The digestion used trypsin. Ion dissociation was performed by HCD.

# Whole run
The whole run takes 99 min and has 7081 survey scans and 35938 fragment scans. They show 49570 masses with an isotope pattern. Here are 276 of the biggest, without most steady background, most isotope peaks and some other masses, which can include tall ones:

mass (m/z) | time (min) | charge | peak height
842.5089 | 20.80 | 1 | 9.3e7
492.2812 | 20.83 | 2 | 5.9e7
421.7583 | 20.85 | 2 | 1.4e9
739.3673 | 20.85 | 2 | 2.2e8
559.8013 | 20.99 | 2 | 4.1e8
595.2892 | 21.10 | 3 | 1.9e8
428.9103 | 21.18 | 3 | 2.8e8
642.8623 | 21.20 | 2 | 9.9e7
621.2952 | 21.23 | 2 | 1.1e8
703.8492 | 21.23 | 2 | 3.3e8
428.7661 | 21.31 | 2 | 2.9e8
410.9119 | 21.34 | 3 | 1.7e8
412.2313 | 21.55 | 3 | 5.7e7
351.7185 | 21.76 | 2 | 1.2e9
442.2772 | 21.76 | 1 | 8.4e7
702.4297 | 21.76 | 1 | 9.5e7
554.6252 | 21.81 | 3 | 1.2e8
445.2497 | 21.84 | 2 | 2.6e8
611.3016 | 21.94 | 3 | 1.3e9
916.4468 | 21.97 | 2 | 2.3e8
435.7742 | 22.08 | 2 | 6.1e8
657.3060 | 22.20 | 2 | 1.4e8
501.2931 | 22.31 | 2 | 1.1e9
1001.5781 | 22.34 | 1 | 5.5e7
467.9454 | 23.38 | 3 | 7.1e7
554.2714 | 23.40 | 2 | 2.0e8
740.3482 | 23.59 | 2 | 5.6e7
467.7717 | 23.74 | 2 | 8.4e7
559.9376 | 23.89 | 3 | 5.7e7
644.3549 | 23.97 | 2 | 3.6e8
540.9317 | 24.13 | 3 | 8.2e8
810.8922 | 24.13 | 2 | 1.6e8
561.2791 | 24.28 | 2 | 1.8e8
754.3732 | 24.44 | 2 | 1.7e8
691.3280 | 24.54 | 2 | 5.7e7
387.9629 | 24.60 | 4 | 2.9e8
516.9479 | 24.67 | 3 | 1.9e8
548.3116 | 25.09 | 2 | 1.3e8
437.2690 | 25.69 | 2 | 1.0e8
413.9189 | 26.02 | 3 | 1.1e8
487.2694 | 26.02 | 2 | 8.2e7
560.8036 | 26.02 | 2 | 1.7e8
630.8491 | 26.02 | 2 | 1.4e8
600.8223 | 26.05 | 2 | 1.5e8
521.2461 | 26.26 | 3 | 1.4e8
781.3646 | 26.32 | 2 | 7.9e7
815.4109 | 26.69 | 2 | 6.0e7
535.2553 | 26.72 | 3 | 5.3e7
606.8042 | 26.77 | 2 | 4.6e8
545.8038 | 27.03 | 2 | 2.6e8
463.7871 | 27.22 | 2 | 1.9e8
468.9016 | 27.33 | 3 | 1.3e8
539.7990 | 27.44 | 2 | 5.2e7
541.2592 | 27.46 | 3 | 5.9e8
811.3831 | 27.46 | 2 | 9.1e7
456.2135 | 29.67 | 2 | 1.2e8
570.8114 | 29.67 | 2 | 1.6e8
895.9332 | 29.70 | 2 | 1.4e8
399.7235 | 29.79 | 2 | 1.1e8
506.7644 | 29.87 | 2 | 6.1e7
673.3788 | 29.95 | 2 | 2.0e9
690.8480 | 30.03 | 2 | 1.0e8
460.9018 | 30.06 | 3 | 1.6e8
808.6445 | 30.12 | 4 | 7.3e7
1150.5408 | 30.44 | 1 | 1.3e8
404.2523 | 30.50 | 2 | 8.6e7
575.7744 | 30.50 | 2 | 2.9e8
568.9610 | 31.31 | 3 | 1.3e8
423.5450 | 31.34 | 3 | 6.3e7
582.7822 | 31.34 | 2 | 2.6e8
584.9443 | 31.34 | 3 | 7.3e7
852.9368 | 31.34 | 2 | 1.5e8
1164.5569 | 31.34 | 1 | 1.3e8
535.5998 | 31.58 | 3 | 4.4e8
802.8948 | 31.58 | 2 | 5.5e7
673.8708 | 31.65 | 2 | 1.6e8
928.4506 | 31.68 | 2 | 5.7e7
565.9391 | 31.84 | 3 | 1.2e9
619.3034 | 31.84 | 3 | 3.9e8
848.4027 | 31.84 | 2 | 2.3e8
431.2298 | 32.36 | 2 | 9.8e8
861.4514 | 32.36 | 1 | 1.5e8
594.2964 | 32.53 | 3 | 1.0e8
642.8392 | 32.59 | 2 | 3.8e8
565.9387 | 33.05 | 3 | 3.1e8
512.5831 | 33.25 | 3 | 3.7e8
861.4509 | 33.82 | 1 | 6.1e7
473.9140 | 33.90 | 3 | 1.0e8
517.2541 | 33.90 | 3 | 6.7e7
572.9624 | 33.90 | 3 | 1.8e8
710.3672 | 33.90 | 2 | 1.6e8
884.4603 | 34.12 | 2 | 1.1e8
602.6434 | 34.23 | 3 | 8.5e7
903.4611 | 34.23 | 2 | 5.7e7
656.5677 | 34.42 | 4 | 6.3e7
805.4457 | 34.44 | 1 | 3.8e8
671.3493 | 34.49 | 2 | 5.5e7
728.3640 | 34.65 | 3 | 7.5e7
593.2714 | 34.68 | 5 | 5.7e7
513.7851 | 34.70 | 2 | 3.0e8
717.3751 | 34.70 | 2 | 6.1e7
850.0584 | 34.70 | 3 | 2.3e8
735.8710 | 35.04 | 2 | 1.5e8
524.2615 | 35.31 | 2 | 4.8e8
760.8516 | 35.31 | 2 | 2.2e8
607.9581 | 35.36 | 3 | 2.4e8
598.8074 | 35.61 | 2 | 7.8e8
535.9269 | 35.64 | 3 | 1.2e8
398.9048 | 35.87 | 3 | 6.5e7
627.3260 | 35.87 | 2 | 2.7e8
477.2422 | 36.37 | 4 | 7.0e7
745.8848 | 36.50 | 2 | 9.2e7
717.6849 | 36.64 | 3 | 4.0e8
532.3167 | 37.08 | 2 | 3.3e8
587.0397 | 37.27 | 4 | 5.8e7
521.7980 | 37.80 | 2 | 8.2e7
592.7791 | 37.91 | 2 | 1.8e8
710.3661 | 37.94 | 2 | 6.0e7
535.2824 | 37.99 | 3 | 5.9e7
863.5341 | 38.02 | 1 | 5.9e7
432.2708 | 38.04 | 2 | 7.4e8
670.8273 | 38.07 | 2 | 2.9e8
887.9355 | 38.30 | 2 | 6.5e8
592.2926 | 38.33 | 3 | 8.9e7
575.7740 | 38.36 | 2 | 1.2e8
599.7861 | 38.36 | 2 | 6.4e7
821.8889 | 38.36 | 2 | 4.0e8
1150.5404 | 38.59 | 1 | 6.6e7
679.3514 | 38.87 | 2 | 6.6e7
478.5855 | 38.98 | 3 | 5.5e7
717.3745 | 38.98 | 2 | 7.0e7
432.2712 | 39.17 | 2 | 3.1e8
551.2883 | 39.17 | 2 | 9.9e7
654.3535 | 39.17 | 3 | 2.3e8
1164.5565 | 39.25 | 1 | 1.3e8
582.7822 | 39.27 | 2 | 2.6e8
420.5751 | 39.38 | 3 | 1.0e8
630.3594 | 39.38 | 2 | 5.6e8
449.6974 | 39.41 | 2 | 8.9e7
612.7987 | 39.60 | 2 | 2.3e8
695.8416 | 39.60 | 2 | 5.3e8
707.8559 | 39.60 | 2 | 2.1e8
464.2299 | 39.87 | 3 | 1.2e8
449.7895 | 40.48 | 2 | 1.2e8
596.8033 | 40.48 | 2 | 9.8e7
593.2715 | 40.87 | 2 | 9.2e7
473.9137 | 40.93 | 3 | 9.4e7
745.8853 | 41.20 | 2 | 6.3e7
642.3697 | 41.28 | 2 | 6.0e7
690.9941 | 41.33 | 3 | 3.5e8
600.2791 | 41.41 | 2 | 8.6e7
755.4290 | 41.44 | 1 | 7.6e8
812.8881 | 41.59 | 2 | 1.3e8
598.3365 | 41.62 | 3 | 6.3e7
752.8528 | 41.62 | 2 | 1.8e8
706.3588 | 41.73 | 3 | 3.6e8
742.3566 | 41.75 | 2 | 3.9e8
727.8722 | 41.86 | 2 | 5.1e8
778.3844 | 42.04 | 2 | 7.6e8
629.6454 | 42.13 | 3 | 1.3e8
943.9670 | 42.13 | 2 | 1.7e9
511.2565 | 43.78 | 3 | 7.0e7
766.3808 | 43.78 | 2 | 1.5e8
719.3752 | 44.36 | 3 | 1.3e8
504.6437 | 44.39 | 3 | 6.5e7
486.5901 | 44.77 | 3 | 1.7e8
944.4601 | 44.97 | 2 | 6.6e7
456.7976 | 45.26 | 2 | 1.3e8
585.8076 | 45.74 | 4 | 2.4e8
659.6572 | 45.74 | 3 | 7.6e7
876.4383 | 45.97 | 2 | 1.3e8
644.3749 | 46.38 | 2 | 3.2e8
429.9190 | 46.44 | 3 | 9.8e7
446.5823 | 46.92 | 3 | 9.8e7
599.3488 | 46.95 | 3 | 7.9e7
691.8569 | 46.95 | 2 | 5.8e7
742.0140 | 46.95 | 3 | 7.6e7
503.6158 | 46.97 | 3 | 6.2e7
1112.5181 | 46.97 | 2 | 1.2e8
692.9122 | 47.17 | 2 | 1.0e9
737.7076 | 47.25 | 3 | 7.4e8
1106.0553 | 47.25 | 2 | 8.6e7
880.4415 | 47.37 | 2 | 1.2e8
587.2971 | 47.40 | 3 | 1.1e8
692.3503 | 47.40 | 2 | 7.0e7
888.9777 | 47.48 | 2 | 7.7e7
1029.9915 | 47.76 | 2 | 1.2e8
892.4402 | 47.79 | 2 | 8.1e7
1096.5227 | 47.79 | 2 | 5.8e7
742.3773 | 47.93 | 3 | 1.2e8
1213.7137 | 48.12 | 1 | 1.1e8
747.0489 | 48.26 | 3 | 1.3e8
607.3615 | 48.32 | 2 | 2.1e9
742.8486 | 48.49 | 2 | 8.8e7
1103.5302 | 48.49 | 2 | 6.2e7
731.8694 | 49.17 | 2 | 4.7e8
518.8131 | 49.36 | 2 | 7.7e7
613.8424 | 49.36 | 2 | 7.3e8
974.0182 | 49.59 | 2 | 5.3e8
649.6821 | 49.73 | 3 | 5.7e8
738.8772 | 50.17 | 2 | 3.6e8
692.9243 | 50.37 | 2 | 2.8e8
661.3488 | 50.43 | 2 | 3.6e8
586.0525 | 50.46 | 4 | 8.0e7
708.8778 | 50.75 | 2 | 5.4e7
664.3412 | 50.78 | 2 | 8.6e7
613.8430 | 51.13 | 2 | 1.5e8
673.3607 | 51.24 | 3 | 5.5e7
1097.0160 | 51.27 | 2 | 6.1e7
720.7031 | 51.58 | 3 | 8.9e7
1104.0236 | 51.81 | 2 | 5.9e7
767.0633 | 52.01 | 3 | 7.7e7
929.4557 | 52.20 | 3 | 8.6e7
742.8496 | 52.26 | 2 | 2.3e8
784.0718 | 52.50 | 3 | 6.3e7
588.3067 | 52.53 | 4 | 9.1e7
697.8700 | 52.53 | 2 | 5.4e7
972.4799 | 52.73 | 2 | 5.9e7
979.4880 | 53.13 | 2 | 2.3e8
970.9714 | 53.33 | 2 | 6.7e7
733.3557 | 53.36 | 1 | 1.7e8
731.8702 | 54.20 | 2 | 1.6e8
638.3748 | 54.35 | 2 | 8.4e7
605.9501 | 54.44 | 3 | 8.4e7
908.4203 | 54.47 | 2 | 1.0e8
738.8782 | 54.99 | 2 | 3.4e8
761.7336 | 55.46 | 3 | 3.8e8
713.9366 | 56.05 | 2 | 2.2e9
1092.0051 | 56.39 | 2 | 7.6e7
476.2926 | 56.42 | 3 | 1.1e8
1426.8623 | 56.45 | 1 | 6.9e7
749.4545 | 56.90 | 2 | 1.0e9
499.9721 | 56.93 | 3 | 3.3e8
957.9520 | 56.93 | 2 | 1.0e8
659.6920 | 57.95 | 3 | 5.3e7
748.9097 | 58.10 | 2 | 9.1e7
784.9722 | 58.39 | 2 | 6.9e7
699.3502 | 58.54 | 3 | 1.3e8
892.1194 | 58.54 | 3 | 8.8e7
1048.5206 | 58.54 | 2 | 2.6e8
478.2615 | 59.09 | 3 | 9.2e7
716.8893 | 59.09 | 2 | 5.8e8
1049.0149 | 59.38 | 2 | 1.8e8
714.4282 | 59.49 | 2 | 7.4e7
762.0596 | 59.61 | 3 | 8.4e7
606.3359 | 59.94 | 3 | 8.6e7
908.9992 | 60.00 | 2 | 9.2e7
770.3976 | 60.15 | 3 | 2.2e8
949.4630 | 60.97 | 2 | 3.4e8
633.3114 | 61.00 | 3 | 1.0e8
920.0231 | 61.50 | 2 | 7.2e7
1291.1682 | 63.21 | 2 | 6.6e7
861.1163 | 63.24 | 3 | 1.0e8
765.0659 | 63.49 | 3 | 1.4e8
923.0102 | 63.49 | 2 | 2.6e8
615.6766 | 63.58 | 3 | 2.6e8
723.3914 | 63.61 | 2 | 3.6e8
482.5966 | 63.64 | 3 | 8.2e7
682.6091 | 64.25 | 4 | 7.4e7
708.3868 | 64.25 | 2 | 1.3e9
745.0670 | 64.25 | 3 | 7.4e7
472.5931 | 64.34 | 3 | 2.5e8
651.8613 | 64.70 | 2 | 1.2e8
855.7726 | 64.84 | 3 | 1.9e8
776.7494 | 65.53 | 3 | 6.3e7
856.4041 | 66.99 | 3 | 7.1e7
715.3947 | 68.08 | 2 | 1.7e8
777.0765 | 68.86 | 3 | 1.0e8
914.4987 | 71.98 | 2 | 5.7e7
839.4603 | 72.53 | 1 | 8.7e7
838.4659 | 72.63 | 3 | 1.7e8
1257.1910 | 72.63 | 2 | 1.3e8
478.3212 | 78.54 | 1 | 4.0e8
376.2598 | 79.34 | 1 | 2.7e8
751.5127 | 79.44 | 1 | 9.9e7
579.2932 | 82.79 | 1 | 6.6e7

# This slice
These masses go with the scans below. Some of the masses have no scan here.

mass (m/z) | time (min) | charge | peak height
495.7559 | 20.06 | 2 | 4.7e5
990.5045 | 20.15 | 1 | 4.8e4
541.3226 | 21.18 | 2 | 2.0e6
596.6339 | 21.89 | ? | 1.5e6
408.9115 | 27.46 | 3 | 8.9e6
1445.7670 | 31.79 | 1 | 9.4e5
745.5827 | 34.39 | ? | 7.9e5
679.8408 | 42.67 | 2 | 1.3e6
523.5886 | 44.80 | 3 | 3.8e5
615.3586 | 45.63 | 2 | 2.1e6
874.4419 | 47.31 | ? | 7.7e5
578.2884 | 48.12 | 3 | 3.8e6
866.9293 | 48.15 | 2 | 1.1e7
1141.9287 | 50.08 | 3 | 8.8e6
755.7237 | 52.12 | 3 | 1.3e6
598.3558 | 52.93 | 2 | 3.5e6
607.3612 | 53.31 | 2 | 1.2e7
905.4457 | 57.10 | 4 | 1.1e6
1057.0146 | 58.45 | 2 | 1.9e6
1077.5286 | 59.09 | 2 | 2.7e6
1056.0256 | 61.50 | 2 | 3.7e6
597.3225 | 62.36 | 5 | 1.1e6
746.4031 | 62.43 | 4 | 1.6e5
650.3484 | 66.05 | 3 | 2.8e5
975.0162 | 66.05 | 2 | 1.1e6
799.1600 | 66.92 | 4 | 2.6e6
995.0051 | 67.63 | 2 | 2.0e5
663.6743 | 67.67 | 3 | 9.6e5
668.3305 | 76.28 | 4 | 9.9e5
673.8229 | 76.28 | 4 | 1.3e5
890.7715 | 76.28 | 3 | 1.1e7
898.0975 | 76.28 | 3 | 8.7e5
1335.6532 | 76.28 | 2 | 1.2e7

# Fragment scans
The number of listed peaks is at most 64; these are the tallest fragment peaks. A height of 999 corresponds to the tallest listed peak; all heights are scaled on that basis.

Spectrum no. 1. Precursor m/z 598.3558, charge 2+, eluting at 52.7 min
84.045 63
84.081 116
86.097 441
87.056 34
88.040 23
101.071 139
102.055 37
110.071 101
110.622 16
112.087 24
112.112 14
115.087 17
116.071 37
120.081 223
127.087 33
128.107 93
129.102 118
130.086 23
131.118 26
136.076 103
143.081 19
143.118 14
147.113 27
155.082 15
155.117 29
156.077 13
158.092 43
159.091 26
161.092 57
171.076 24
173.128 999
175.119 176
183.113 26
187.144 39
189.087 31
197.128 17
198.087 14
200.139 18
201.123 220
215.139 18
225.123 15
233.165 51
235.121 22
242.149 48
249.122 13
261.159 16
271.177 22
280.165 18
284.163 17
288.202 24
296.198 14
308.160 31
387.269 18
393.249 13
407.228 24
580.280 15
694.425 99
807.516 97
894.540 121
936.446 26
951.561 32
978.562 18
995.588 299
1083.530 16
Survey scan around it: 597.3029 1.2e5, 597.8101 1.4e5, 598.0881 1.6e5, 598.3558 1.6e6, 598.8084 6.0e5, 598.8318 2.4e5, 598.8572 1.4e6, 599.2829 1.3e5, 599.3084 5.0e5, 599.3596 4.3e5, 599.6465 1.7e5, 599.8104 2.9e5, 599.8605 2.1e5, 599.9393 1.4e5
Annotated peaks:
175.119 → y1
288.202 → y2
387.269 → y3
694.425 → y6
807.516 → y7
894.540 → y8
995.588 → y9
201.123 → b2
158.092 → y1-NH3
271.177 → y2-NH3
978.562 → y9-NH3
183.113 → b2-H2O
284.163 → b3-H2O
173.128 → a2
161.092 → internal-TS-CO
171.076 → internal-TS-H2O
189.087 → internal-TS
197.128 → internal-PV
308.160 → internal-D(-h2o)LP
407.228 → internal-D(-h2o)LPV
86.097 → immonium L/I
112.087 → immonium R-NH3
Top candidate: TVTSLD(-h2o)LPVLR 0.85

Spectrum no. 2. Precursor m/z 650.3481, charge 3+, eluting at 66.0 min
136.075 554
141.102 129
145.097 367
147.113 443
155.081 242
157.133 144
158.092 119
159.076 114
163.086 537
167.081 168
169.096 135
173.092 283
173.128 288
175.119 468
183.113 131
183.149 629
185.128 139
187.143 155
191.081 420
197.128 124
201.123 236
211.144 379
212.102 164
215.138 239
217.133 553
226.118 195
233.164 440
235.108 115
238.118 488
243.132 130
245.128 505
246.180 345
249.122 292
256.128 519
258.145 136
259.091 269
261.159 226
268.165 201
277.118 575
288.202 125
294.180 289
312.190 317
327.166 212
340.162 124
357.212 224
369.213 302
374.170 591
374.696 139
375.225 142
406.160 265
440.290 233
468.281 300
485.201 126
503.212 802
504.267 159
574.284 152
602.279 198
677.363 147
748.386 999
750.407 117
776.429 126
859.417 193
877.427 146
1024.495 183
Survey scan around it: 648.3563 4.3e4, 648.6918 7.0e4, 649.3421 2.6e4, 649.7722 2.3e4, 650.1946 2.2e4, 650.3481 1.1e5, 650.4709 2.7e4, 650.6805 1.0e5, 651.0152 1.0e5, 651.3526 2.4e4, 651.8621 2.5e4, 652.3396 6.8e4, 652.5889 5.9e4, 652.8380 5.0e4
Annotated peaks:
147.113 → y1
246.180 → y2
375.225 → y3
504.267 → y4
748.386 → y6
374.696 → y6^2+
877.427 → y7
1024.495 → y8
173.092 → b2
357.212 → y3-H2O
859.417 → y7-H2O
155.081 → b2-H2O
256.128 → b3-H2O
327.166 → b4-H2O
145.097 → a2
258.145 → internal-TGV
294.180 → internal-PLT-H2O
312.190 → internal-PLT
369.213 → internal-PLTG
374.170 → internal-FEP
406.160 → internal-FEE
468.281 → internal-PLTGV
503.212 → internal-EPFE
602.279 → internal-PFEEV
Top candidate: ATTAPLTGVIFEPFEEVK 0.90

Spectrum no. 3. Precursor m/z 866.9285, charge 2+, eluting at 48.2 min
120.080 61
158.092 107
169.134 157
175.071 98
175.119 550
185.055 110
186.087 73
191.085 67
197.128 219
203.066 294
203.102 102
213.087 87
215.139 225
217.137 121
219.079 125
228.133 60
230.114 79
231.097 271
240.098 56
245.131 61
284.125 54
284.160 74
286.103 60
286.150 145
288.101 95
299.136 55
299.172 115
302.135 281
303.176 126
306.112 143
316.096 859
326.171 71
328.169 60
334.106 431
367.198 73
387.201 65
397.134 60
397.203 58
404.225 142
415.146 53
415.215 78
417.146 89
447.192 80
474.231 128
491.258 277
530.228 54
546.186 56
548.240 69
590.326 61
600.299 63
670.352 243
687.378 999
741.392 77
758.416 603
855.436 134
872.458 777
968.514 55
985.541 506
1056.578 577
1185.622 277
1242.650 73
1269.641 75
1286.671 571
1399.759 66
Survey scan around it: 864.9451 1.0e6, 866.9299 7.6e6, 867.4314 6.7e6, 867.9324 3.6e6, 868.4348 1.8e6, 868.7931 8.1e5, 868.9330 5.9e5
Annotated peaks:
175.119 → y1
303.176 → y2
404.225 → y3
491.258 → y4
590.326 → y5
687.378 → y6
758.416 → y7
872.458 → y8
985.541 → y9
1056.578 → y10
1185.622 → y11
1286.671 → y12
1399.759 → y13
203.066 → b2
334.106 → b3
447.192 → b4
548.240 → b5
158.092 → y1-NH3
286.150 → y2-NH3
387.201 → y3-NH3
474.231 → y4-NH3
670.352 → y6-NH3
741.392 → y7-NH3
855.436 → y8-NH3
968.514 → y9-NH3
1269.641 → y12-NH3
185.055 → b2-H2O
316.096 → b3-H2O
530.228 → b5-H2O
175.071 → a2
306.112 → a3
169.134 → internal-PV-CO
186.087 → internal-NA
191.085 → internal-SM-CO
197.128 → internal-PV
203.102 → internal-TE-CO
213.087 → internal-TE-H2O
215.139 → internal-IT
217.137 → internal-MI-CO
219.079 → internal-SM
228.133 → internal-LN
230.114 → internal-TQ
231.097 → internal-TE
245.131 → internal-MI
284.125 → internal-TEA-H2O
284.160 → internal-PVS
299.172 → internal-ALN
302.135 → internal-TEA
415.215 → internal-ITEA
Top candidate: DSMITEALNAPVSTQR 0.99

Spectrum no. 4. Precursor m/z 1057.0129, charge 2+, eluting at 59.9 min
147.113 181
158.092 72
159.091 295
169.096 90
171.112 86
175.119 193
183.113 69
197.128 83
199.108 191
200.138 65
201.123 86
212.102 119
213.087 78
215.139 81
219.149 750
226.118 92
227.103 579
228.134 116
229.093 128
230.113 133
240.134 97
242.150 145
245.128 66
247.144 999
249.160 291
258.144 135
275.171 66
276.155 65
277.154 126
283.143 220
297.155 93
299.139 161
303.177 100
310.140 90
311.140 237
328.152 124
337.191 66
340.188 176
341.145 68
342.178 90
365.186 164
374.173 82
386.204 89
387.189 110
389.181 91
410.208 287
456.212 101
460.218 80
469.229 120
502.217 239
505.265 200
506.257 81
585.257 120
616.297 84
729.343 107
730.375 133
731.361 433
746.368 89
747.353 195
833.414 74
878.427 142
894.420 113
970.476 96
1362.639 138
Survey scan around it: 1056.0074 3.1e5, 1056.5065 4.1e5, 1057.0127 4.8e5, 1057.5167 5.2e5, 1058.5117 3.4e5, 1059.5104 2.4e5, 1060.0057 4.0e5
Annotated peaks:
147.113 → y1
276.155 → y2
505.265 → y4
731.361 → y6
878.427 → y7
1362.639 → y11
247.144 → b2
410.208 → b3
258.144 → y2-H2O
386.204 → y3-H2O
387.189 → y3-NH3
616.297 → y5-H2O
219.149 → a2
228.134 → internal-LGG
229.093 → internal-GGN
310.140 → internal-PET-H2O
328.152 → internal-PET
342.178 → internal-LGGN
374.173 → internal-EFP
456.212 → internal-PETQ
729.343 → internal-P(ox)EIEFP
Top candidate: VFYLGGNP(ox)EIEFPETQEK 0.20 or VFYLGGNPEIEFP(ox)ETQEK 0.20

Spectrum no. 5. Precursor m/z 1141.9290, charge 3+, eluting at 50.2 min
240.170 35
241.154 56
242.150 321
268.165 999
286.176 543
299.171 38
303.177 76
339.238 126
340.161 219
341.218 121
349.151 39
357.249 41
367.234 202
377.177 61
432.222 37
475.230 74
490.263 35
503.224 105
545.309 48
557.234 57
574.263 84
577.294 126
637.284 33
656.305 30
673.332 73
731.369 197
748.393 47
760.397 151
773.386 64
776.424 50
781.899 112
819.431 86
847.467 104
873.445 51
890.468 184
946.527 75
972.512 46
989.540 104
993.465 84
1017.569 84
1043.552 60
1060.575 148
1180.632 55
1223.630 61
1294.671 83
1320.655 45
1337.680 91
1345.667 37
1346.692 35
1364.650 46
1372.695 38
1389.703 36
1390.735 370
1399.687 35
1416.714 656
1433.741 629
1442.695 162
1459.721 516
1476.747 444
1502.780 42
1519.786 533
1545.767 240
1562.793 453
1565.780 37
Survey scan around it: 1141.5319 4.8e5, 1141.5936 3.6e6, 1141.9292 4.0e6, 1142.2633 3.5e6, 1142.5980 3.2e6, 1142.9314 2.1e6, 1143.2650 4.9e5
Annotated peaks: none
Top candidate: no peptide assigned

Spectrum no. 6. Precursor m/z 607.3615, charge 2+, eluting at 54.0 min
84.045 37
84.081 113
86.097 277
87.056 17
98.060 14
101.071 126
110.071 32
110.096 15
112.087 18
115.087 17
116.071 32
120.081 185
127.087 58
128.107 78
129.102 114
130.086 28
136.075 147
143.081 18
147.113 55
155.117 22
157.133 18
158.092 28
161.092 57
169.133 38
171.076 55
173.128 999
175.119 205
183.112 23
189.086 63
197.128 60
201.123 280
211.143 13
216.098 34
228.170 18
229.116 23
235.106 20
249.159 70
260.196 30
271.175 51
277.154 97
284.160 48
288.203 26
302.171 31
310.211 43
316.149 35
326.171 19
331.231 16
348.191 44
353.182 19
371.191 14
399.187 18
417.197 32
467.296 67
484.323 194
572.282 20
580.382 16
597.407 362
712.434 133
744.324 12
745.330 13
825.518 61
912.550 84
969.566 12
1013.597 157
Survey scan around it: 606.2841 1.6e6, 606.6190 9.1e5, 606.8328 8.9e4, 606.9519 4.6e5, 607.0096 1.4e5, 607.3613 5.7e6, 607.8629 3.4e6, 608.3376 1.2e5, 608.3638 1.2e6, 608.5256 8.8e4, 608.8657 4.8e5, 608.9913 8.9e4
Relative to scan 1, the neutral mass is about 18.01 Da heavier. Recurring here: scan 1's b2, y1 and y2. Moved by the same mass: scan 1's y6 to 712.434, y7 to 825.518, y8 to 912.550, y9 to 1013.597.
Annotated peaks:
175.119 → y1
288.203 → y2
484.323 → y4
597.407 → y5
712.434 → y6
825.518 → y7
912.550 → y8
1013.597 → y9
201.123 → b2
302.171 → b3
158.092 → y1-NH3
271.175 → y2-NH3
467.296 → y4-NH3
580.382 → y5-NH3
183.112 → b2-H2O
284.160 → b3-H2O
371.191 → b4-H2O
173.128 → a2
161.092 → internal-TS-CO
169.133 → internal-PV-CO
171.076 → internal-TS-H2O
189.086 → internal-TS
197.128 → internal-PV
211.143 → internal-LP
229.116 → internal-LD
310.211 → internal-LPV
316.149 → internal-SLD
326.171 → internal-DLP
417.197 → internal-TSLD
86.097 → immonium L/I
112.087 → immonium R-NH3
Top candidate: TVTSLDLPVLR 0.99

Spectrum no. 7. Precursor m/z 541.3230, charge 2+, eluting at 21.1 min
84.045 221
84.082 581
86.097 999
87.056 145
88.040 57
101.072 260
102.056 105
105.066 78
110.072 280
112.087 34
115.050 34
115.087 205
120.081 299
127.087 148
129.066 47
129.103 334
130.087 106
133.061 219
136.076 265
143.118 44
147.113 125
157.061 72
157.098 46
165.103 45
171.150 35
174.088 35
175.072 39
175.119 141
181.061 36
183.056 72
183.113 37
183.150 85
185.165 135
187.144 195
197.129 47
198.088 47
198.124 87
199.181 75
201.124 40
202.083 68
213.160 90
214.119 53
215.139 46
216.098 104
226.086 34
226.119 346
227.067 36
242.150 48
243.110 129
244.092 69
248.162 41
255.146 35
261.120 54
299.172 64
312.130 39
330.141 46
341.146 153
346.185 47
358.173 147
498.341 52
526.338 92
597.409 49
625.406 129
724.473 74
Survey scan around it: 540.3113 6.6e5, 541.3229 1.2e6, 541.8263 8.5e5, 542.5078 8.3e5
Annotated peaks:
133.061 → y1
261.120 → y2
358.173 → y3
526.338 → b5
625.406 → b6
724.473 → b7
115.050 → y1-H2O
243.110 → y2-H2O
244.092 → y2-NH3
341.146 → y3-NH3
498.341 → a5
597.409 → a6
299.172 → internal-GQL
84.045 → immonium Q-NH3
84.082 → immonium K-NH3
86.097 → immonium L/I
87.056 → immonium N
101.072 → immonium Q
Top candidate: KGQLVVVPQN 0.85

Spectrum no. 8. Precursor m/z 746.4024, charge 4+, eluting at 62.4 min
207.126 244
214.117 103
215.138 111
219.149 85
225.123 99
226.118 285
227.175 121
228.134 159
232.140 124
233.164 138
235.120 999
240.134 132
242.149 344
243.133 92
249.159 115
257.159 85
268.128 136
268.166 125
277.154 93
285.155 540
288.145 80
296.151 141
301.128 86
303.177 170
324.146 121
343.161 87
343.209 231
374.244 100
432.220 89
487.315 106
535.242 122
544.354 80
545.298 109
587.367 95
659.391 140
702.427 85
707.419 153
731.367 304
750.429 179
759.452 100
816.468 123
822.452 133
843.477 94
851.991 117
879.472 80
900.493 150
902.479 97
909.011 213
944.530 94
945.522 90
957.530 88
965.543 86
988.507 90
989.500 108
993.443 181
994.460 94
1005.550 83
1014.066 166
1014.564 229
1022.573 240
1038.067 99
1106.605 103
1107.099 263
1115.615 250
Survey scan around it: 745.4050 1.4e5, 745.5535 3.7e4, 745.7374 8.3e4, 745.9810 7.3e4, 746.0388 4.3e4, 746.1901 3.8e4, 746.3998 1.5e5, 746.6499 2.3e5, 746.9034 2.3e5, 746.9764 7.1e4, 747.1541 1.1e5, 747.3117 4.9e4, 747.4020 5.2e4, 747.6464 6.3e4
Annotated peaks:
487.315 → y4
659.391 → y11^2+
759.452 → y13^2+
816.468 → y14^2+
851.991 → y15^2+
909.011 → y16^2+
965.543 → y17^2+
1022.573 → y18^2+
1115.615 → y19^2+
285.155 → b3
707.419 → y12-NH3^2+
843.477 → y15-NH3^2+
900.493 → y16-NH3^2+
1014.066 → y18-NH3^2+
1106.605 → y19-H2O^2+
1107.099 → y19-NH3^2+
268.128 → b3-NH3
257.159 → a3
535.242 → internal-PHWN
1014.564 → y18-NH3^2+ M+1
Top candidate: NGIYAPHWNINANSLLYVIRGEGRVR 0.90

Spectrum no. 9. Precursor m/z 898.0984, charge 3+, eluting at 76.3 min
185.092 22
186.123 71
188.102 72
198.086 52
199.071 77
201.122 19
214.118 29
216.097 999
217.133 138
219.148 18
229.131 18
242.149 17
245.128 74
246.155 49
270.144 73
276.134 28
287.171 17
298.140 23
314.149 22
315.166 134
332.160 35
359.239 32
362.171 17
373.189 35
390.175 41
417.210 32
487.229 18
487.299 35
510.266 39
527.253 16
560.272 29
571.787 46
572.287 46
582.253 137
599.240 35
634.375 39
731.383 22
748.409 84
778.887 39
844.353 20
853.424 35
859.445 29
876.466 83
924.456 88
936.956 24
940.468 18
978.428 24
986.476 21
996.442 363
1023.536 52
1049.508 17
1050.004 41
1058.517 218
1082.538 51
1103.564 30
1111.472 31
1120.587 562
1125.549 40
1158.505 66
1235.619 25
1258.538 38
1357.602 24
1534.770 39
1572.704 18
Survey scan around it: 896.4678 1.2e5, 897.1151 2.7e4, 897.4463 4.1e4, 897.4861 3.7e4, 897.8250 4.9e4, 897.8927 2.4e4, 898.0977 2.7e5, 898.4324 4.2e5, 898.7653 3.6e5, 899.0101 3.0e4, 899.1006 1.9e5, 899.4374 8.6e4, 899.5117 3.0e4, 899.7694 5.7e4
Annotated peaks:
246.155 → y2
359.239 → y3
487.299 → y4
748.409 → y6
876.466 → y7
1023.536 → y8
1120.587 → y9
1235.619 → y10
1534.770 → y12
1058.517 → y17^2+
216.097 → b2
315.166 → b3
1158.505 → b10
1572.704 → b13
229.131 → y2-NH3
731.383 → y6-NH3
859.445 → y7-NH3
1103.564 → y9-NH3
1049.508 → y17-H2O^2+
1050.004 → y17-NH3^2+
198.086 → b2-H2O
199.071 → b2-NH3
298.140 → b3-NH3
188.102 → a2
287.171 → a3
186.123 → internal-NV-CO
201.122 → internal-SL
214.118 → internal-NV
217.133 → internal-PF-CO
242.149 → internal-QL
245.128 → internal-PF
276.134 → internal-FQ
314.149 → internal-PFS-H2O
332.160 → internal-PFS
362.171 → internal-VFD
373.189 → internal-PFQ
390.175 → internal-FQN
487.229 → internal-PFQN
582.253 → internal-PFSLD(na)
Top candidate: TNVFDPFSLDLWDPFQNFQLAR + a sodium ion in place of a proton (+21.982 Da) (site open) 0.90

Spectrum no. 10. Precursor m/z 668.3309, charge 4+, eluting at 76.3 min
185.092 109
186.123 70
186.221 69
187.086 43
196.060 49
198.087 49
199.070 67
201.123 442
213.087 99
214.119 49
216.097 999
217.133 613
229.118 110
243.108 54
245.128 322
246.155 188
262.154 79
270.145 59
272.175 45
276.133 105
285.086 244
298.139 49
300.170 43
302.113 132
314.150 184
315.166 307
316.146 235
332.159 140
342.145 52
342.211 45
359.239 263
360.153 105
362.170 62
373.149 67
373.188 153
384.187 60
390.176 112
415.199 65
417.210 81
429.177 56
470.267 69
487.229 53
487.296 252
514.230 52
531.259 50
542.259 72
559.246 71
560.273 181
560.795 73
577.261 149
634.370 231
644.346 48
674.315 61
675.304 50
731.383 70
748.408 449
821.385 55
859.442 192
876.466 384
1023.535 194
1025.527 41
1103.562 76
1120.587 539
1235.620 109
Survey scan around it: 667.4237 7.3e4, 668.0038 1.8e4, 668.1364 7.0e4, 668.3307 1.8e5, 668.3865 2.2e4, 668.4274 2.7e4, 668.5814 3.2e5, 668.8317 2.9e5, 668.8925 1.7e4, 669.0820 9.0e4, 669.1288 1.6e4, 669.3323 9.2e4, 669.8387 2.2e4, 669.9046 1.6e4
Relative to scan 9, the neutral mass is about 21.98 Da lighter. The peaks in common include that scan's y2, y3, y4, y6, y7, y8, y9 and y10.
Annotated peaks:
246.155 → y2
359.239 → y3
487.296 → y4
634.370 → y5
748.408 → y6
876.466 → y7
1023.535 → y8
1120.587 → y9
560.795 → y9^2+
1235.620 → y10
216.097 → b2
315.166 → b3
577.261 → b5
674.315 → b6
821.385 → b7
342.211 → y3-NH3
470.267 → y4-NH3
731.383 → y6-NH3
859.442 → y7-NH3
1103.562 → y9-NH3
198.087 → b2-H2O
199.070 → b2-NH3
298.139 → b3-NH3
559.246 → b5-H2O
185.092 → internal-DP-CO
186.123 → internal-NV-CO
201.123 → internal-SL
213.087 → internal-DP
214.119 → internal-NV
217.133 → internal-PF-CO
229.118 → internal-LD
243.108 → internal-QN
245.128 → internal-PF
272.175 → internal-LW-CO
276.133 → internal-FQ
300.170 → internal-LW
302.113 → internal-WD
314.150 → internal-PFS-H2O
332.159 → internal-PFS
360.153 → internal-FDP
362.170 → internal-VFD
373.188 → internal-PFQ
390.176 → internal-FQN
415.199 → internal-DLW
487.229 → internal-PFQN
560.273 → internal-PFSLD
Top candidate: TNVFDPFSLDLWDPFQNFQLAR 0.99

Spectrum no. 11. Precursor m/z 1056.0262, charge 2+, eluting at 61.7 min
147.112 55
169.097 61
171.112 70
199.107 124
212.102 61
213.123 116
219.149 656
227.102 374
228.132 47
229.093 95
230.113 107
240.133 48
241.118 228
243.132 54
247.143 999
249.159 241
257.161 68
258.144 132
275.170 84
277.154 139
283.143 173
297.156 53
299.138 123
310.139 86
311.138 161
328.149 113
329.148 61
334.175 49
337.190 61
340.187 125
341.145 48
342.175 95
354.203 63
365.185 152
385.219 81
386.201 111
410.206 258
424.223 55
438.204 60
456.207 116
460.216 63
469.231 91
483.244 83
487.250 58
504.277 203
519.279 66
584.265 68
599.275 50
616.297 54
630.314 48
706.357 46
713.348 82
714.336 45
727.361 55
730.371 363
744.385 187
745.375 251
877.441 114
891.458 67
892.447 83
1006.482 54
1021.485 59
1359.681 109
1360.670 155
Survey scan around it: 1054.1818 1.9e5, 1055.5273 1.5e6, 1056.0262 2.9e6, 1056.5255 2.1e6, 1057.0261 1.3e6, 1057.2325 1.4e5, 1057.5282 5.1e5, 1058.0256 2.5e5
Annotated peaks:
147.112 → y1
745.375 → y6
892.447 → y7
1021.485 → y8
1360.670 → y11
1006.482 → y17^2+
247.143 → b2
410.206 → b3
258.144 → y2-H2O
386.201 → y3-H2O
487.250 → y4-H2O
630.314 → y5-H2O
727.361 → y6-H2O
219.149 → a2
228.132 → internal-LGG
229.093 → internal-GGN
334.175 → internal-YLG
340.187 → internal-PEI
341.145 → internal-NPE
342.175 → internal-LGGN
424.223 → internal-FYL
469.231 → internal-PEIE
616.297 → internal-PEIEF
713.348 → internal-PEIEFP
Top candidate: VFYLGGNPEIEFPE(me)TQEK 0.55 or VFYLGGNPEIEFPETQE(me)K 0.20

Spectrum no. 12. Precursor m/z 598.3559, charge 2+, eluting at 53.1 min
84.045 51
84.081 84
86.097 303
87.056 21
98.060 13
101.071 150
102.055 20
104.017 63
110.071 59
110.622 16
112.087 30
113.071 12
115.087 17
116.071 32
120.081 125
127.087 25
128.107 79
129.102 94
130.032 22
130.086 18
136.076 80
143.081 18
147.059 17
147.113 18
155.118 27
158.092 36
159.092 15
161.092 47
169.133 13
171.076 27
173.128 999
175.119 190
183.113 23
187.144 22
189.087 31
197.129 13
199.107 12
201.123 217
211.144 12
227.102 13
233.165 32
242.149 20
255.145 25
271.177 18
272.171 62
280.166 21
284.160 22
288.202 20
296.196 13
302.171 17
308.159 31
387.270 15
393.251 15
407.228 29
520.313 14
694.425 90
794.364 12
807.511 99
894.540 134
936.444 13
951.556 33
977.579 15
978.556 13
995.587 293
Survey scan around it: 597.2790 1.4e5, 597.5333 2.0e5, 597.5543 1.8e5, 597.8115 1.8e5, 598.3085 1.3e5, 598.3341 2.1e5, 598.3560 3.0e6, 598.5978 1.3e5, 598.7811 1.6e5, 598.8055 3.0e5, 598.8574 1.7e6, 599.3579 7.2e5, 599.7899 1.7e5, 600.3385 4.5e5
The same precursor as scan 1 and at about the same time. Shared peaks include that scan's b2, y1, y2, y3, y6, y7, y8 and y9.
Annotated peaks:
175.119 → y1
288.202 → y2
387.270 → y3
694.425 → y6
807.511 → y7
894.540 → y8
995.587 → y9
201.123 → b2
302.171 → b3
158.092 → y1-NH3
271.177 → y2-NH3
977.579 → y9-H2O
978.556 → y9-NH3
183.113 → b2-H2O
284.160 → b3-H2O
173.128 → a2
161.092 → internal-TS-CO
169.133 → internal-PV-CO
171.076 → internal-TS-H2O
189.087 → internal-TS
197.129 → internal-PV
211.144 → internal-LP
308.159 → internal-D(-h2o)LP
407.228 → internal-D(-h2o)LPV
86.097 → immonium L/I
112.087 → immonium R-NH3
Top candidate: TVTSLD(-h2o)LPVLR 0.85

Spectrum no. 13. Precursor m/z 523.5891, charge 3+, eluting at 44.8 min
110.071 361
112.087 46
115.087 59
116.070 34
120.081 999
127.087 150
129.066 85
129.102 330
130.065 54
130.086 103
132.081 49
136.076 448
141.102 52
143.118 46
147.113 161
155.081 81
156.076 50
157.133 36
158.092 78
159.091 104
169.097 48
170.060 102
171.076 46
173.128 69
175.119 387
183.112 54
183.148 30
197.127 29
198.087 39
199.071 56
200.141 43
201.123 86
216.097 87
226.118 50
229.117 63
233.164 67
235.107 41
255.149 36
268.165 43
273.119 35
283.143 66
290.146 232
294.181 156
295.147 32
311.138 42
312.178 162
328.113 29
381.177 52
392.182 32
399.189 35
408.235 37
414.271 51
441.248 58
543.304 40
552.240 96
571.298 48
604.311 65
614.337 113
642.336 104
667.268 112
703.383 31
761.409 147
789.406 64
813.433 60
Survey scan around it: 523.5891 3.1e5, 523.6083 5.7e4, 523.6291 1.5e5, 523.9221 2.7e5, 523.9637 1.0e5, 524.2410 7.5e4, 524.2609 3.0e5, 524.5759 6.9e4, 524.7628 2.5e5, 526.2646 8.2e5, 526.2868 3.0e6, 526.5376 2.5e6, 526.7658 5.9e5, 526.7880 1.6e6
Annotated peaks:
175.119 → y1
290.146 → y2
552.240 → y4
667.268 → y5
408.235 → b4
571.298 → b5
642.336 → b6
789.406 → b7
158.092 → y1-NH3
273.119 → y2-NH3
543.304 → a5
614.337 → a6
761.409 → a7
127.087 → internal-PG-CO
155.081 → internal-PG
201.123 → internal-ID-CO
229.117 → internal-ID
235.107 → internal-YA
112.087 → immonium R-NH3
120.081 → immonium F
136.076 → immonium Y
Top candidate: RPPGYAFIDFDDR 0.99

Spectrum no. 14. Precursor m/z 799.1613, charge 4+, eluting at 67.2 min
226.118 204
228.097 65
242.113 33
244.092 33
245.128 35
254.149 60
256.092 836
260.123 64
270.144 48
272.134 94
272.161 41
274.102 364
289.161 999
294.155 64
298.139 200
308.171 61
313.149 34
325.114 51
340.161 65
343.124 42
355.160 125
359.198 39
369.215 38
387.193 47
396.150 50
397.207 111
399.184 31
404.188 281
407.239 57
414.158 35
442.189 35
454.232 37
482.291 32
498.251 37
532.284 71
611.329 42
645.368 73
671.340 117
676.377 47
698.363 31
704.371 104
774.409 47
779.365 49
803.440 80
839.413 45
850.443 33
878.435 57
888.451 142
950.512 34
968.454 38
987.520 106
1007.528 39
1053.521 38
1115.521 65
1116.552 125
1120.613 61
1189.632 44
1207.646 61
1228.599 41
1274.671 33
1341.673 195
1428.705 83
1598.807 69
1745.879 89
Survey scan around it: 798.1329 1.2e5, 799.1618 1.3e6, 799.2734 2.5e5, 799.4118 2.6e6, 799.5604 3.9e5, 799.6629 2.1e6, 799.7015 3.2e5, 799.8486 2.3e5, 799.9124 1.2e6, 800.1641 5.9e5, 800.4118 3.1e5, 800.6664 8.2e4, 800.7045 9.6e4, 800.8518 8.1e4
Annotated peaks:
289.161 → y2
404.188 → y3
532.284 → y4
645.368 → y5
774.409 → y6
888.451 → y7
987.520 → y8
1116.552 → y9
1341.673 → y11
671.340 → y11^2+
1428.705 → y12
1598.807 → y14
1745.879 → y15
274.102 → b3
272.134 → y2-NH3
256.092 → b3-H2O
226.118 → internal-PQ
242.113 → internal-SAT-H2O
244.092 → internal-NE
254.149 → internal-SAI-H2O
260.123 → internal-SAT
270.144 → internal-ATP
272.161 → internal-SAI
294.155 → internal-GHV
298.139 → internal-PAE
308.171 → internal-LGH
313.149 → internal-SPQ
355.160 → internal-PQE
397.207 → internal-PAEV
399.184 → internal-TPAE
407.239 → internal-VLGH
442.189 → internal-SPQE
454.232 → internal-PQEV
Top candidate: DSAISATPAEVLGHVFGLSPQEVNELKN(deam)NR 0.95

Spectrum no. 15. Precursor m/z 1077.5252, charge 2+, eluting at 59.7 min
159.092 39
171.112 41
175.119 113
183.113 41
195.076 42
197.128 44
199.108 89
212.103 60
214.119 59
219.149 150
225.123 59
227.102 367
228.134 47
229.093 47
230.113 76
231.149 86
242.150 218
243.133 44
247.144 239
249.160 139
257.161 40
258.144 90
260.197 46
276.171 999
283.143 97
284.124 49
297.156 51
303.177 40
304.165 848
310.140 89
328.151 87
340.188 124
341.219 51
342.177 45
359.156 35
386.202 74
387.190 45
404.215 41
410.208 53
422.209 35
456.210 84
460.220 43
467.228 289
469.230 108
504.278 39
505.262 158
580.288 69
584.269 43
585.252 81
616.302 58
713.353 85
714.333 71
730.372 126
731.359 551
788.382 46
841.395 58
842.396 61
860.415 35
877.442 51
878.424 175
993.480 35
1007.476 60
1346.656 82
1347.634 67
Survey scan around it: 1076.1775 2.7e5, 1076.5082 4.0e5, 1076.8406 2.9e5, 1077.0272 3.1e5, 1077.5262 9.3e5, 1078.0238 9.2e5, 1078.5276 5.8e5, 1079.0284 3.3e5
Annotated peaks:
404.215 → y3
505.262 → y4
731.359 → y6
878.424 → y7
1007.476 → y8
1346.656 → y11
304.165 → b2
467.228 → b3
258.144 → y2-H2O
386.202 → y3-H2O
387.190 → y3-NH3
616.302 → y5-H2O
713.353 → y6-H2O
714.333 → y6-NH3
860.415 → y7-H2O
276.171 → a2
171.112 → internal-LG
199.108 → internal-PE-CO
212.103 → internal-NP
225.123 → internal-EI-H2O
227.102 → internal-PE
228.134 → internal-LGG
229.093 → internal-GGN
230.113 → internal-TQ
243.133 → internal-EI
310.140 → internal-PET-H2O
328.151 → internal-PET
340.188 → internal-PEI
342.177 → internal-LGGN
359.156 → internal-ETQ
456.210 → internal-PETQ
469.230 → internal-PEIE
585.252 → internal-PETQE
Top candidate: (cam)-VFYLGGNPEIEFPETQEK 0.40

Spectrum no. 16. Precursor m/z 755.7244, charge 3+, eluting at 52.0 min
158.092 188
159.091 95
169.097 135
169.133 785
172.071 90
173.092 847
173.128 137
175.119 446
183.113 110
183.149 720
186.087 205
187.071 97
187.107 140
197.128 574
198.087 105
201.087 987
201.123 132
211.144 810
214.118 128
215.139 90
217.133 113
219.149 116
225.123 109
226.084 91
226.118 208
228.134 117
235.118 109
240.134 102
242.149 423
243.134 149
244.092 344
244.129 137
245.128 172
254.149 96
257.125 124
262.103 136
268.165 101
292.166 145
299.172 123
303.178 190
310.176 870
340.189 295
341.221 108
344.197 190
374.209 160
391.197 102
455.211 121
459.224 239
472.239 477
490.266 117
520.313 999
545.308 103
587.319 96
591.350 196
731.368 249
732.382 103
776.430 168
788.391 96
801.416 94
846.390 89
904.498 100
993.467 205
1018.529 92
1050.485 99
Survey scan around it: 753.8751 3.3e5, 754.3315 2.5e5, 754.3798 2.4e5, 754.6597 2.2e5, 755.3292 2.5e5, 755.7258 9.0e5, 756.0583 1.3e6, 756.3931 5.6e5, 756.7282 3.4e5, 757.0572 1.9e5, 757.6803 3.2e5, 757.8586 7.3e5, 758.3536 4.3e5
Annotated peaks:
310.176 → y2
520.313 → y4
591.350 → y5
776.430 → y7
1018.529 → y10
201.087 → b2
292.166 → y2-H2O
459.224 → b8-NH3^2+
173.092 → a2
240.134 → internal-AAP
257.125 → internal-ANA
344.197 → internal-FPV
374.209 → internal-PIY
391.197 → internal-FDK
490.266 → internal-VFDK
587.319 → internal-PVFDK
Top candidate: AEFPVFDKVDVNGANAAPIYK 0.90

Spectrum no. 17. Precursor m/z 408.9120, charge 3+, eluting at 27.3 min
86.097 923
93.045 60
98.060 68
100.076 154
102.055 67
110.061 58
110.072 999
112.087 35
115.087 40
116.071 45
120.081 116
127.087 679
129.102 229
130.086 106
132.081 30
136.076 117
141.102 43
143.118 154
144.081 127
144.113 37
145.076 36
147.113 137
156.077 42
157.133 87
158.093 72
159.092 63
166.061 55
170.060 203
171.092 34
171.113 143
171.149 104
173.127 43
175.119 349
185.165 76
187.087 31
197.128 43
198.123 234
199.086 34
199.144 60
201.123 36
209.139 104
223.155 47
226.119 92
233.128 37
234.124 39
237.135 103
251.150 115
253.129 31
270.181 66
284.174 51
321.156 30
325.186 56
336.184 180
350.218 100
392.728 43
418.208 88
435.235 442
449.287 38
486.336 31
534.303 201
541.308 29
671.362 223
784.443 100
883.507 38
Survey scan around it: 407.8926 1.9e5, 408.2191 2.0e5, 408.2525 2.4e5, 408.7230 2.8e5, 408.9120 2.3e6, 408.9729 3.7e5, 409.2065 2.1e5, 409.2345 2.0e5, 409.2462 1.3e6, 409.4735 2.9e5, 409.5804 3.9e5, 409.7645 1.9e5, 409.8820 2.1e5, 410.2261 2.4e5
Annotated peaks:
175.119 → y1
435.235 → y3
534.303 → y4
671.362 → y5
336.184 → y5^2+
784.443 → y6
392.728 → y6^2+
883.507 → y7
158.093 → y1-NH3
321.156 → y2-NH3
418.208 → y3-NH3
226.119 → b2-NH3
325.186 → b3-NH3
144.113 → a1
143.118 → internal-AV-CO
171.113 → internal-AV
171.149 → internal-VV-CO
197.128 → internal-VP
199.144 → internal-VV
209.139 → internal-HV-CO
223.155 → internal-IH-CO
237.135 → internal-HV
251.150 → internal-IH
270.181 → internal-AVV
350.218 → internal-VIH
449.287 → internal-VVIH
86.097 → immonium L/I
110.072 → immonium H
112.087 → immonium R-NH3
136.076 → immonium Y
Top candidate: K(carb)AVVIHVPYR 0.75

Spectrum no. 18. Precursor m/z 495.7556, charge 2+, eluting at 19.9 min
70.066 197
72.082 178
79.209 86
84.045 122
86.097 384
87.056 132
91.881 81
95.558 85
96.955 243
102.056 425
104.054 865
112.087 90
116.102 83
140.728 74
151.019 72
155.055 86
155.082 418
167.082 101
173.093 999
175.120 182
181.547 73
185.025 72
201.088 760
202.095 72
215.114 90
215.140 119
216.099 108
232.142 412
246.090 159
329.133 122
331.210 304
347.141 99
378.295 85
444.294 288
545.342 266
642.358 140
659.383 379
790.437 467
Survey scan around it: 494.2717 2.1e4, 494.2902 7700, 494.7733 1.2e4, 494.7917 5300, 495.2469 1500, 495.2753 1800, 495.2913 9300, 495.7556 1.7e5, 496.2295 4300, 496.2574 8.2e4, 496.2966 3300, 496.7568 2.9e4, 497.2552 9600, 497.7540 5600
Annotated peaks:
175.120 → y1
232.142 → y2
331.210 → y3
444.294 → y4
545.342 → y5
659.383 → y6
201.088 → b2
215.114 → y2-NH3
642.358 → y6-NH3
173.093 → a2
215.140 → internal-TL
216.099 → internal-NT
246.090 → internal-MN
347.141 → internal-MNT
72.082 → immonium V
84.045 → immonium E-H2O
86.097 → immonium L/I
87.056 → immonium N
102.056 → immonium E
104.054 → immonium M
112.087 → immonium R-NH3
Top candidate: AEMNTLVGR 0.99

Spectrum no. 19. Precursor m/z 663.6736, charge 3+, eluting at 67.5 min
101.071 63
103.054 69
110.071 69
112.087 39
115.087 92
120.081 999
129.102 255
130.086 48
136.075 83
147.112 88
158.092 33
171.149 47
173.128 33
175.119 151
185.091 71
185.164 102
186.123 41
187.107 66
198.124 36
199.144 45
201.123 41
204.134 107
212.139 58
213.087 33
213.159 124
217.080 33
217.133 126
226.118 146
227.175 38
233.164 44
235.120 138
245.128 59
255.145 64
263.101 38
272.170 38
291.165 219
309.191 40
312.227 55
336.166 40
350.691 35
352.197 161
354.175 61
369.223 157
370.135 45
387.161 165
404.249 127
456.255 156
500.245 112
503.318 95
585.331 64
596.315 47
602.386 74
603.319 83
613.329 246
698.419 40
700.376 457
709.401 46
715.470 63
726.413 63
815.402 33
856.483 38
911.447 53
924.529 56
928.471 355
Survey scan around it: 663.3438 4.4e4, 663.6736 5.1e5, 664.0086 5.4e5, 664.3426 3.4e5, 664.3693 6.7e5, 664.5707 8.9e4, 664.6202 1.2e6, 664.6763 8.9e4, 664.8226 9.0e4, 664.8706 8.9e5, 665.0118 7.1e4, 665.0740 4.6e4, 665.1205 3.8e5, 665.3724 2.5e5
Annotated peaks:
175.119 → y1
272.170 → y2
369.223 → y3
456.255 → y4
603.319 → y5
700.376 → y6
350.691 → y6^2+
815.402 → y7
387.161 → b3
500.245 → b4
613.329 → b5
726.413 → b6
928.471 → b8
158.092 → y1-NH3
255.145 → y2-NH3
352.197 → y3-NH3
370.135 → b3-NH3
911.447 → b8-NH3
585.331 → a5
698.419 → a6
173.128 → internal-LS-CO
185.091 → internal-SP
201.123 → internal-LS
213.087 → internal-DP
217.133 → internal-PF-CO
227.175 → internal-LL
245.128 → internal-PF
263.101 → internal-FD
112.087 → immonium R-NH3
120.081 → immonium F
Top candidate: RDDLLLSDVFDPFSPPR 0.99
Likely co-fragmented peptide: SKPHTIFLPQQTDADFILVVLSGK [z=4] - y1 147.112, y2 204.134, y3 291.165, y4 404.249, y5 503.318, y6 602.386, y7 715.470, b8 924.529

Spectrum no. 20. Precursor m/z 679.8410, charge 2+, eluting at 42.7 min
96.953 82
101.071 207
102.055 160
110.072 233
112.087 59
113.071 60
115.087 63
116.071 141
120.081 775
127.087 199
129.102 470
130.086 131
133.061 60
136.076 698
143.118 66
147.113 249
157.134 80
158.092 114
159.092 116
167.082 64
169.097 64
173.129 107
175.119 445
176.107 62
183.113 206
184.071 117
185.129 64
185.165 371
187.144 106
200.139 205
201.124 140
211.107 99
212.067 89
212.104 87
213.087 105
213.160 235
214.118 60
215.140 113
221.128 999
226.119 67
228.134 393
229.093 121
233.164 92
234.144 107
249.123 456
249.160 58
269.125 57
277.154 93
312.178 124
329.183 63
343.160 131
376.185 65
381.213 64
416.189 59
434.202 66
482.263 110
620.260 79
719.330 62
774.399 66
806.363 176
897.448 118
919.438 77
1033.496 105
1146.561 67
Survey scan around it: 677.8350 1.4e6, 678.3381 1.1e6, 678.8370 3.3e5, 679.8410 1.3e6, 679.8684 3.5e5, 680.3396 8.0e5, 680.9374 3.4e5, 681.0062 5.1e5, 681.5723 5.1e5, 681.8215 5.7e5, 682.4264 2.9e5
Annotated peaks:
147.113 → y1
234.144 → y2
381.213 → y3
482.263 → y4
897.448 → y8
249.123 → b2
129.102 → y1-H2O
130.086 → y1-NH3
221.128 → a2
269.125 → internal-PNG
120.081 → immonium F
Top candidate: TFVNPNGFTFSK 0.99

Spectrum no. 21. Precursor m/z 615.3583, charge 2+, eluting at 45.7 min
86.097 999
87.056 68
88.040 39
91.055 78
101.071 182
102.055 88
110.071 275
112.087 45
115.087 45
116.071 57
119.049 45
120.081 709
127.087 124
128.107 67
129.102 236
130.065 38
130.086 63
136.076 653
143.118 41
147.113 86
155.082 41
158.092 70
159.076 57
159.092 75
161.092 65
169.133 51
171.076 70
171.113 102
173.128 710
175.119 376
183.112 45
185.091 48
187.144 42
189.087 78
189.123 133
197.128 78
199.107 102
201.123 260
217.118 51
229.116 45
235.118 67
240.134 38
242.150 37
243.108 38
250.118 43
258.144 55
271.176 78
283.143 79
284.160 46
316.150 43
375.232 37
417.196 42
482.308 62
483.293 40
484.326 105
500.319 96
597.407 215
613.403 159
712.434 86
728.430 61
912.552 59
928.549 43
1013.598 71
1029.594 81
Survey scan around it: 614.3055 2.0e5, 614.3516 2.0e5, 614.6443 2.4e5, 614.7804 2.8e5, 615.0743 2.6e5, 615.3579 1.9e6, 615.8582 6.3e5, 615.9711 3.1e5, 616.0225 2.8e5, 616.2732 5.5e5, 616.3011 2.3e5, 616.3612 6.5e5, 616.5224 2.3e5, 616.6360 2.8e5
Relative to scan 6, the neutral mass is about 15.99 Da heavier. The peaks in common include that scan's b2 and y1. Moved by the same mass: that scan's y4 to 500.319, y5 to 613.403, y6 to 728.430, y8 to 928.549, y9 to 1029.594.
Annotated peaks:
175.119 → y1
500.319 → y4
613.403 → y5
728.430 → y6
928.549 → y8
1029.594 → y9
201.123 → b2
158.092 → y1-NH3
271.176 → y2-NH3
482.308 → y4-H2O
483.293 → y4-NH3
183.112 → b2-H2O
284.160 → b3-H2O
173.128 → a2
316.150 → internal-SLD
417.196 → internal-TSLD
86.097 → immonium L/I
88.040 → immonium D
112.087 → immonium R-NH3
Top candidate: TVTSLDLP(ox)VLR 0.75

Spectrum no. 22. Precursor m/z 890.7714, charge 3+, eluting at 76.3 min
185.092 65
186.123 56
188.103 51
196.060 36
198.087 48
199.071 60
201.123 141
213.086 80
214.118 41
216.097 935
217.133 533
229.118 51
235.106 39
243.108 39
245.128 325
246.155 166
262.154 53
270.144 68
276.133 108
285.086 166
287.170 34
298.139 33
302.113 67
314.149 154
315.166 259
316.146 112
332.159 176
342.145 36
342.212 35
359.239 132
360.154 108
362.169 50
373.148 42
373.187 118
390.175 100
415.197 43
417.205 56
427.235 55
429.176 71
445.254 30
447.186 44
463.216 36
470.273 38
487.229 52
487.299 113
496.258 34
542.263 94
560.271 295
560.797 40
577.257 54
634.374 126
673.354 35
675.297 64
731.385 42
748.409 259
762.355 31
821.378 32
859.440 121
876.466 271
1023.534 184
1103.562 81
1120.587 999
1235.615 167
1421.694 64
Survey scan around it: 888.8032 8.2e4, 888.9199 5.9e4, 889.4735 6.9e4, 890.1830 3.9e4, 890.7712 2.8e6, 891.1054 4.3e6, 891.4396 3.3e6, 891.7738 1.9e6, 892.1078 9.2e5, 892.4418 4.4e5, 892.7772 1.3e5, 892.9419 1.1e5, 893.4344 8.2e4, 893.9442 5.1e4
The same neutral mass as scan 10, in a different charge state and at about the same time. Shared peaks include scan 10's y3, y4, y6, y7, y8, y9, y9^2+ and y10.
Annotated peaks:
246.155 → y2
359.239 → y3
487.299 → y4
748.409 → y6
876.466 → y7
1023.534 → y8
1120.587 → y9
560.797 → y9^2+
1235.615 → y10
1421.694 → y11
216.097 → b2
315.166 → b3
577.257 → b5
821.378 → b7
342.212 → y3-NH3
470.273 → y4-NH3
731.385 → y6-NH3
859.440 → y7-NH3
1103.562 → y9-NH3
198.087 → b2-H2O
199.071 → b2-NH3
298.139 → b3-NH3
188.103 → a2
287.170 → a3
185.092 → internal-DP-CO
186.123 → internal-NV-CO
201.123 → internal-SL
213.086 → internal-DP
214.118 → internal-NV
217.133 → internal-PF-CO
229.118 → internal-LD
235.106 → internal-FS
243.108 → internal-QN
245.128 → internal-PF
276.133 → internal-FQ
302.113 → internal-WD
314.149 → internal-PFS-H2O
332.159 → internal-PFS
360.154 → internal-FDP
362.169 → internal-VFD
373.187 → internal-PFQ
390.175 → internal-FQN
415.197 → internal-DLW
447.186 → internal-DPFS
463.216 → internal-FSLD
487.229 → internal-PFQN
560.271 → internal-PFSLD
673.354 → internal-PFSLDL
762.355 → internal-PFQNFQ
Top candidate: TNVFDPFSLDLWDPFQNFQLAR 0.99

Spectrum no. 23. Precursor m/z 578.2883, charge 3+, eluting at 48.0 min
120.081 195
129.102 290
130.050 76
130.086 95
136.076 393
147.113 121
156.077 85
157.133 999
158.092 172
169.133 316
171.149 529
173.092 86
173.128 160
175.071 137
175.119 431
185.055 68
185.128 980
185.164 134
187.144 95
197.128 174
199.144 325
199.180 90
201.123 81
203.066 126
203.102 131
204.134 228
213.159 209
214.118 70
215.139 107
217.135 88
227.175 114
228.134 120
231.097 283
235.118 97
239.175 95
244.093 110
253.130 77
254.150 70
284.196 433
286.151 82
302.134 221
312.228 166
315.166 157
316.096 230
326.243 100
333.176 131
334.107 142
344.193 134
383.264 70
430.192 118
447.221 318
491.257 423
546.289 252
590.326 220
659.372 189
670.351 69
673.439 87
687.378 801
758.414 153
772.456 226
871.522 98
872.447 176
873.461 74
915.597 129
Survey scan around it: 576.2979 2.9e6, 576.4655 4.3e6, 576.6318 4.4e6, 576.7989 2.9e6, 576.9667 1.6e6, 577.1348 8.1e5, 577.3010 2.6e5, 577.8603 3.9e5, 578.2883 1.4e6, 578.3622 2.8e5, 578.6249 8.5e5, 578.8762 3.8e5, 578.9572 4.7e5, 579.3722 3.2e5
The same neutral mass as scan 3, in a different charge state and at about the same time. The peaks in common include that scan's b2, b3, y1, y4, y5, y6 and y7.
Annotated peaks:
175.119 → y1
491.257 → y4
590.326 → y5
687.378 → y6
344.193 → y6^2+
758.414 → y7
203.066 → b2
334.107 → b3
158.092 → y1-NH3
286.151 → y2-NH3
670.351 → y6-NH3
185.055 → b2-H2O
316.096 → b3-H2O
175.071 → a2
302.134 → internal-TEA
Top candidate: DSMITEALNAPVSTQR 0.99
Likely co-fragmented peptide: AIVVLLVNEGK [z=2] - y1 147.113, b2 185.128, y2 204.134, b3 284.196, y3 333.176, b4 383.264, y4 447.221, y5 546.289, y6 659.372, y7 772.456, y8 871.522

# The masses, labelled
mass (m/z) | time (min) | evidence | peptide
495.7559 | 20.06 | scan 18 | AEMNTLVGR
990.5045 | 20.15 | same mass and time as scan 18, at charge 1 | AEMNTLVGR
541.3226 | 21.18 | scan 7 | KGQLVVVPQN
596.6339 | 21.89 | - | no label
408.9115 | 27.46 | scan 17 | K(carb)AVVIHVPYR (uncertain)
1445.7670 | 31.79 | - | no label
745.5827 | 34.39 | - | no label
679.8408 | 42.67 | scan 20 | TFVNPNGFTFSK
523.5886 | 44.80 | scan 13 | RPPGYAFIDFDDR
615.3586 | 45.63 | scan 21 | TVTSLDLP(ox)VLR (uncertain)
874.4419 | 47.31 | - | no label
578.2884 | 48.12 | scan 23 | DSMITEALNAPVSTQR
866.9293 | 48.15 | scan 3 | DSMITEALNAPVSTQR
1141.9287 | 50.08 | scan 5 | no label
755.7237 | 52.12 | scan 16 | AEFPVFDKVDVNGANAAPIYK
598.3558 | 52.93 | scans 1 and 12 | TVTSLD(-h2o)LPVLR
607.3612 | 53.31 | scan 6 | TVTSLDLPVLR
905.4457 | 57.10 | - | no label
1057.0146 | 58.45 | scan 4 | VFYLGGNP(ox)EIEFPETQEK (only a guess)
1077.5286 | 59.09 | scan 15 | (cam)-VFYLGGNPEIEFPETQEK (only a guess)
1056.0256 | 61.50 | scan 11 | VFYLGGNPEIEFPE(me)TQEK (uncertain)
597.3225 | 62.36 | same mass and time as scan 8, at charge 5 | NGIYAPHWNINANSLLYVIRGEGRVR
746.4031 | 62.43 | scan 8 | NGIYAPHWNINANSLLYVIRGEGRVR
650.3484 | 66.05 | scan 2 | ATTAPLTGVIFEPFEEVK
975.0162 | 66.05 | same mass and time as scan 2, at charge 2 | ATTAPLTGVIFEPFEEVK
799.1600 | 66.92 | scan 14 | DSAISATPAEVLGHVFGLSPQEVNELKN(deam)NR
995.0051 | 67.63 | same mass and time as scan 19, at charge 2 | RDDLLLSDVFDPFSPPR
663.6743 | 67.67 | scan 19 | RDDLLLSDVFDPFSPPR
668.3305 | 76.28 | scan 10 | TNVFDPFSLDLWDPFQNFQLAR
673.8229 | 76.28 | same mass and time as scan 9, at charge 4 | TNVFDPFSLDLWDPFQNFQLAR, carrying a sodium ion in place of a proton (+21.982 Da) at an undetermined site
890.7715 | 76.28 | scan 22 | TNVFDPFSLDLWDPFQNFQLAR
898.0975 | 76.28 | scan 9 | TNVFDPFSLDLWDPFQNFQLAR plus a sodium ion in place of a proton (+21.982 Da), site not determined
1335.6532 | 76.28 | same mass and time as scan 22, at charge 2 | TNVFDPFSLDLWDPFQNFQLAR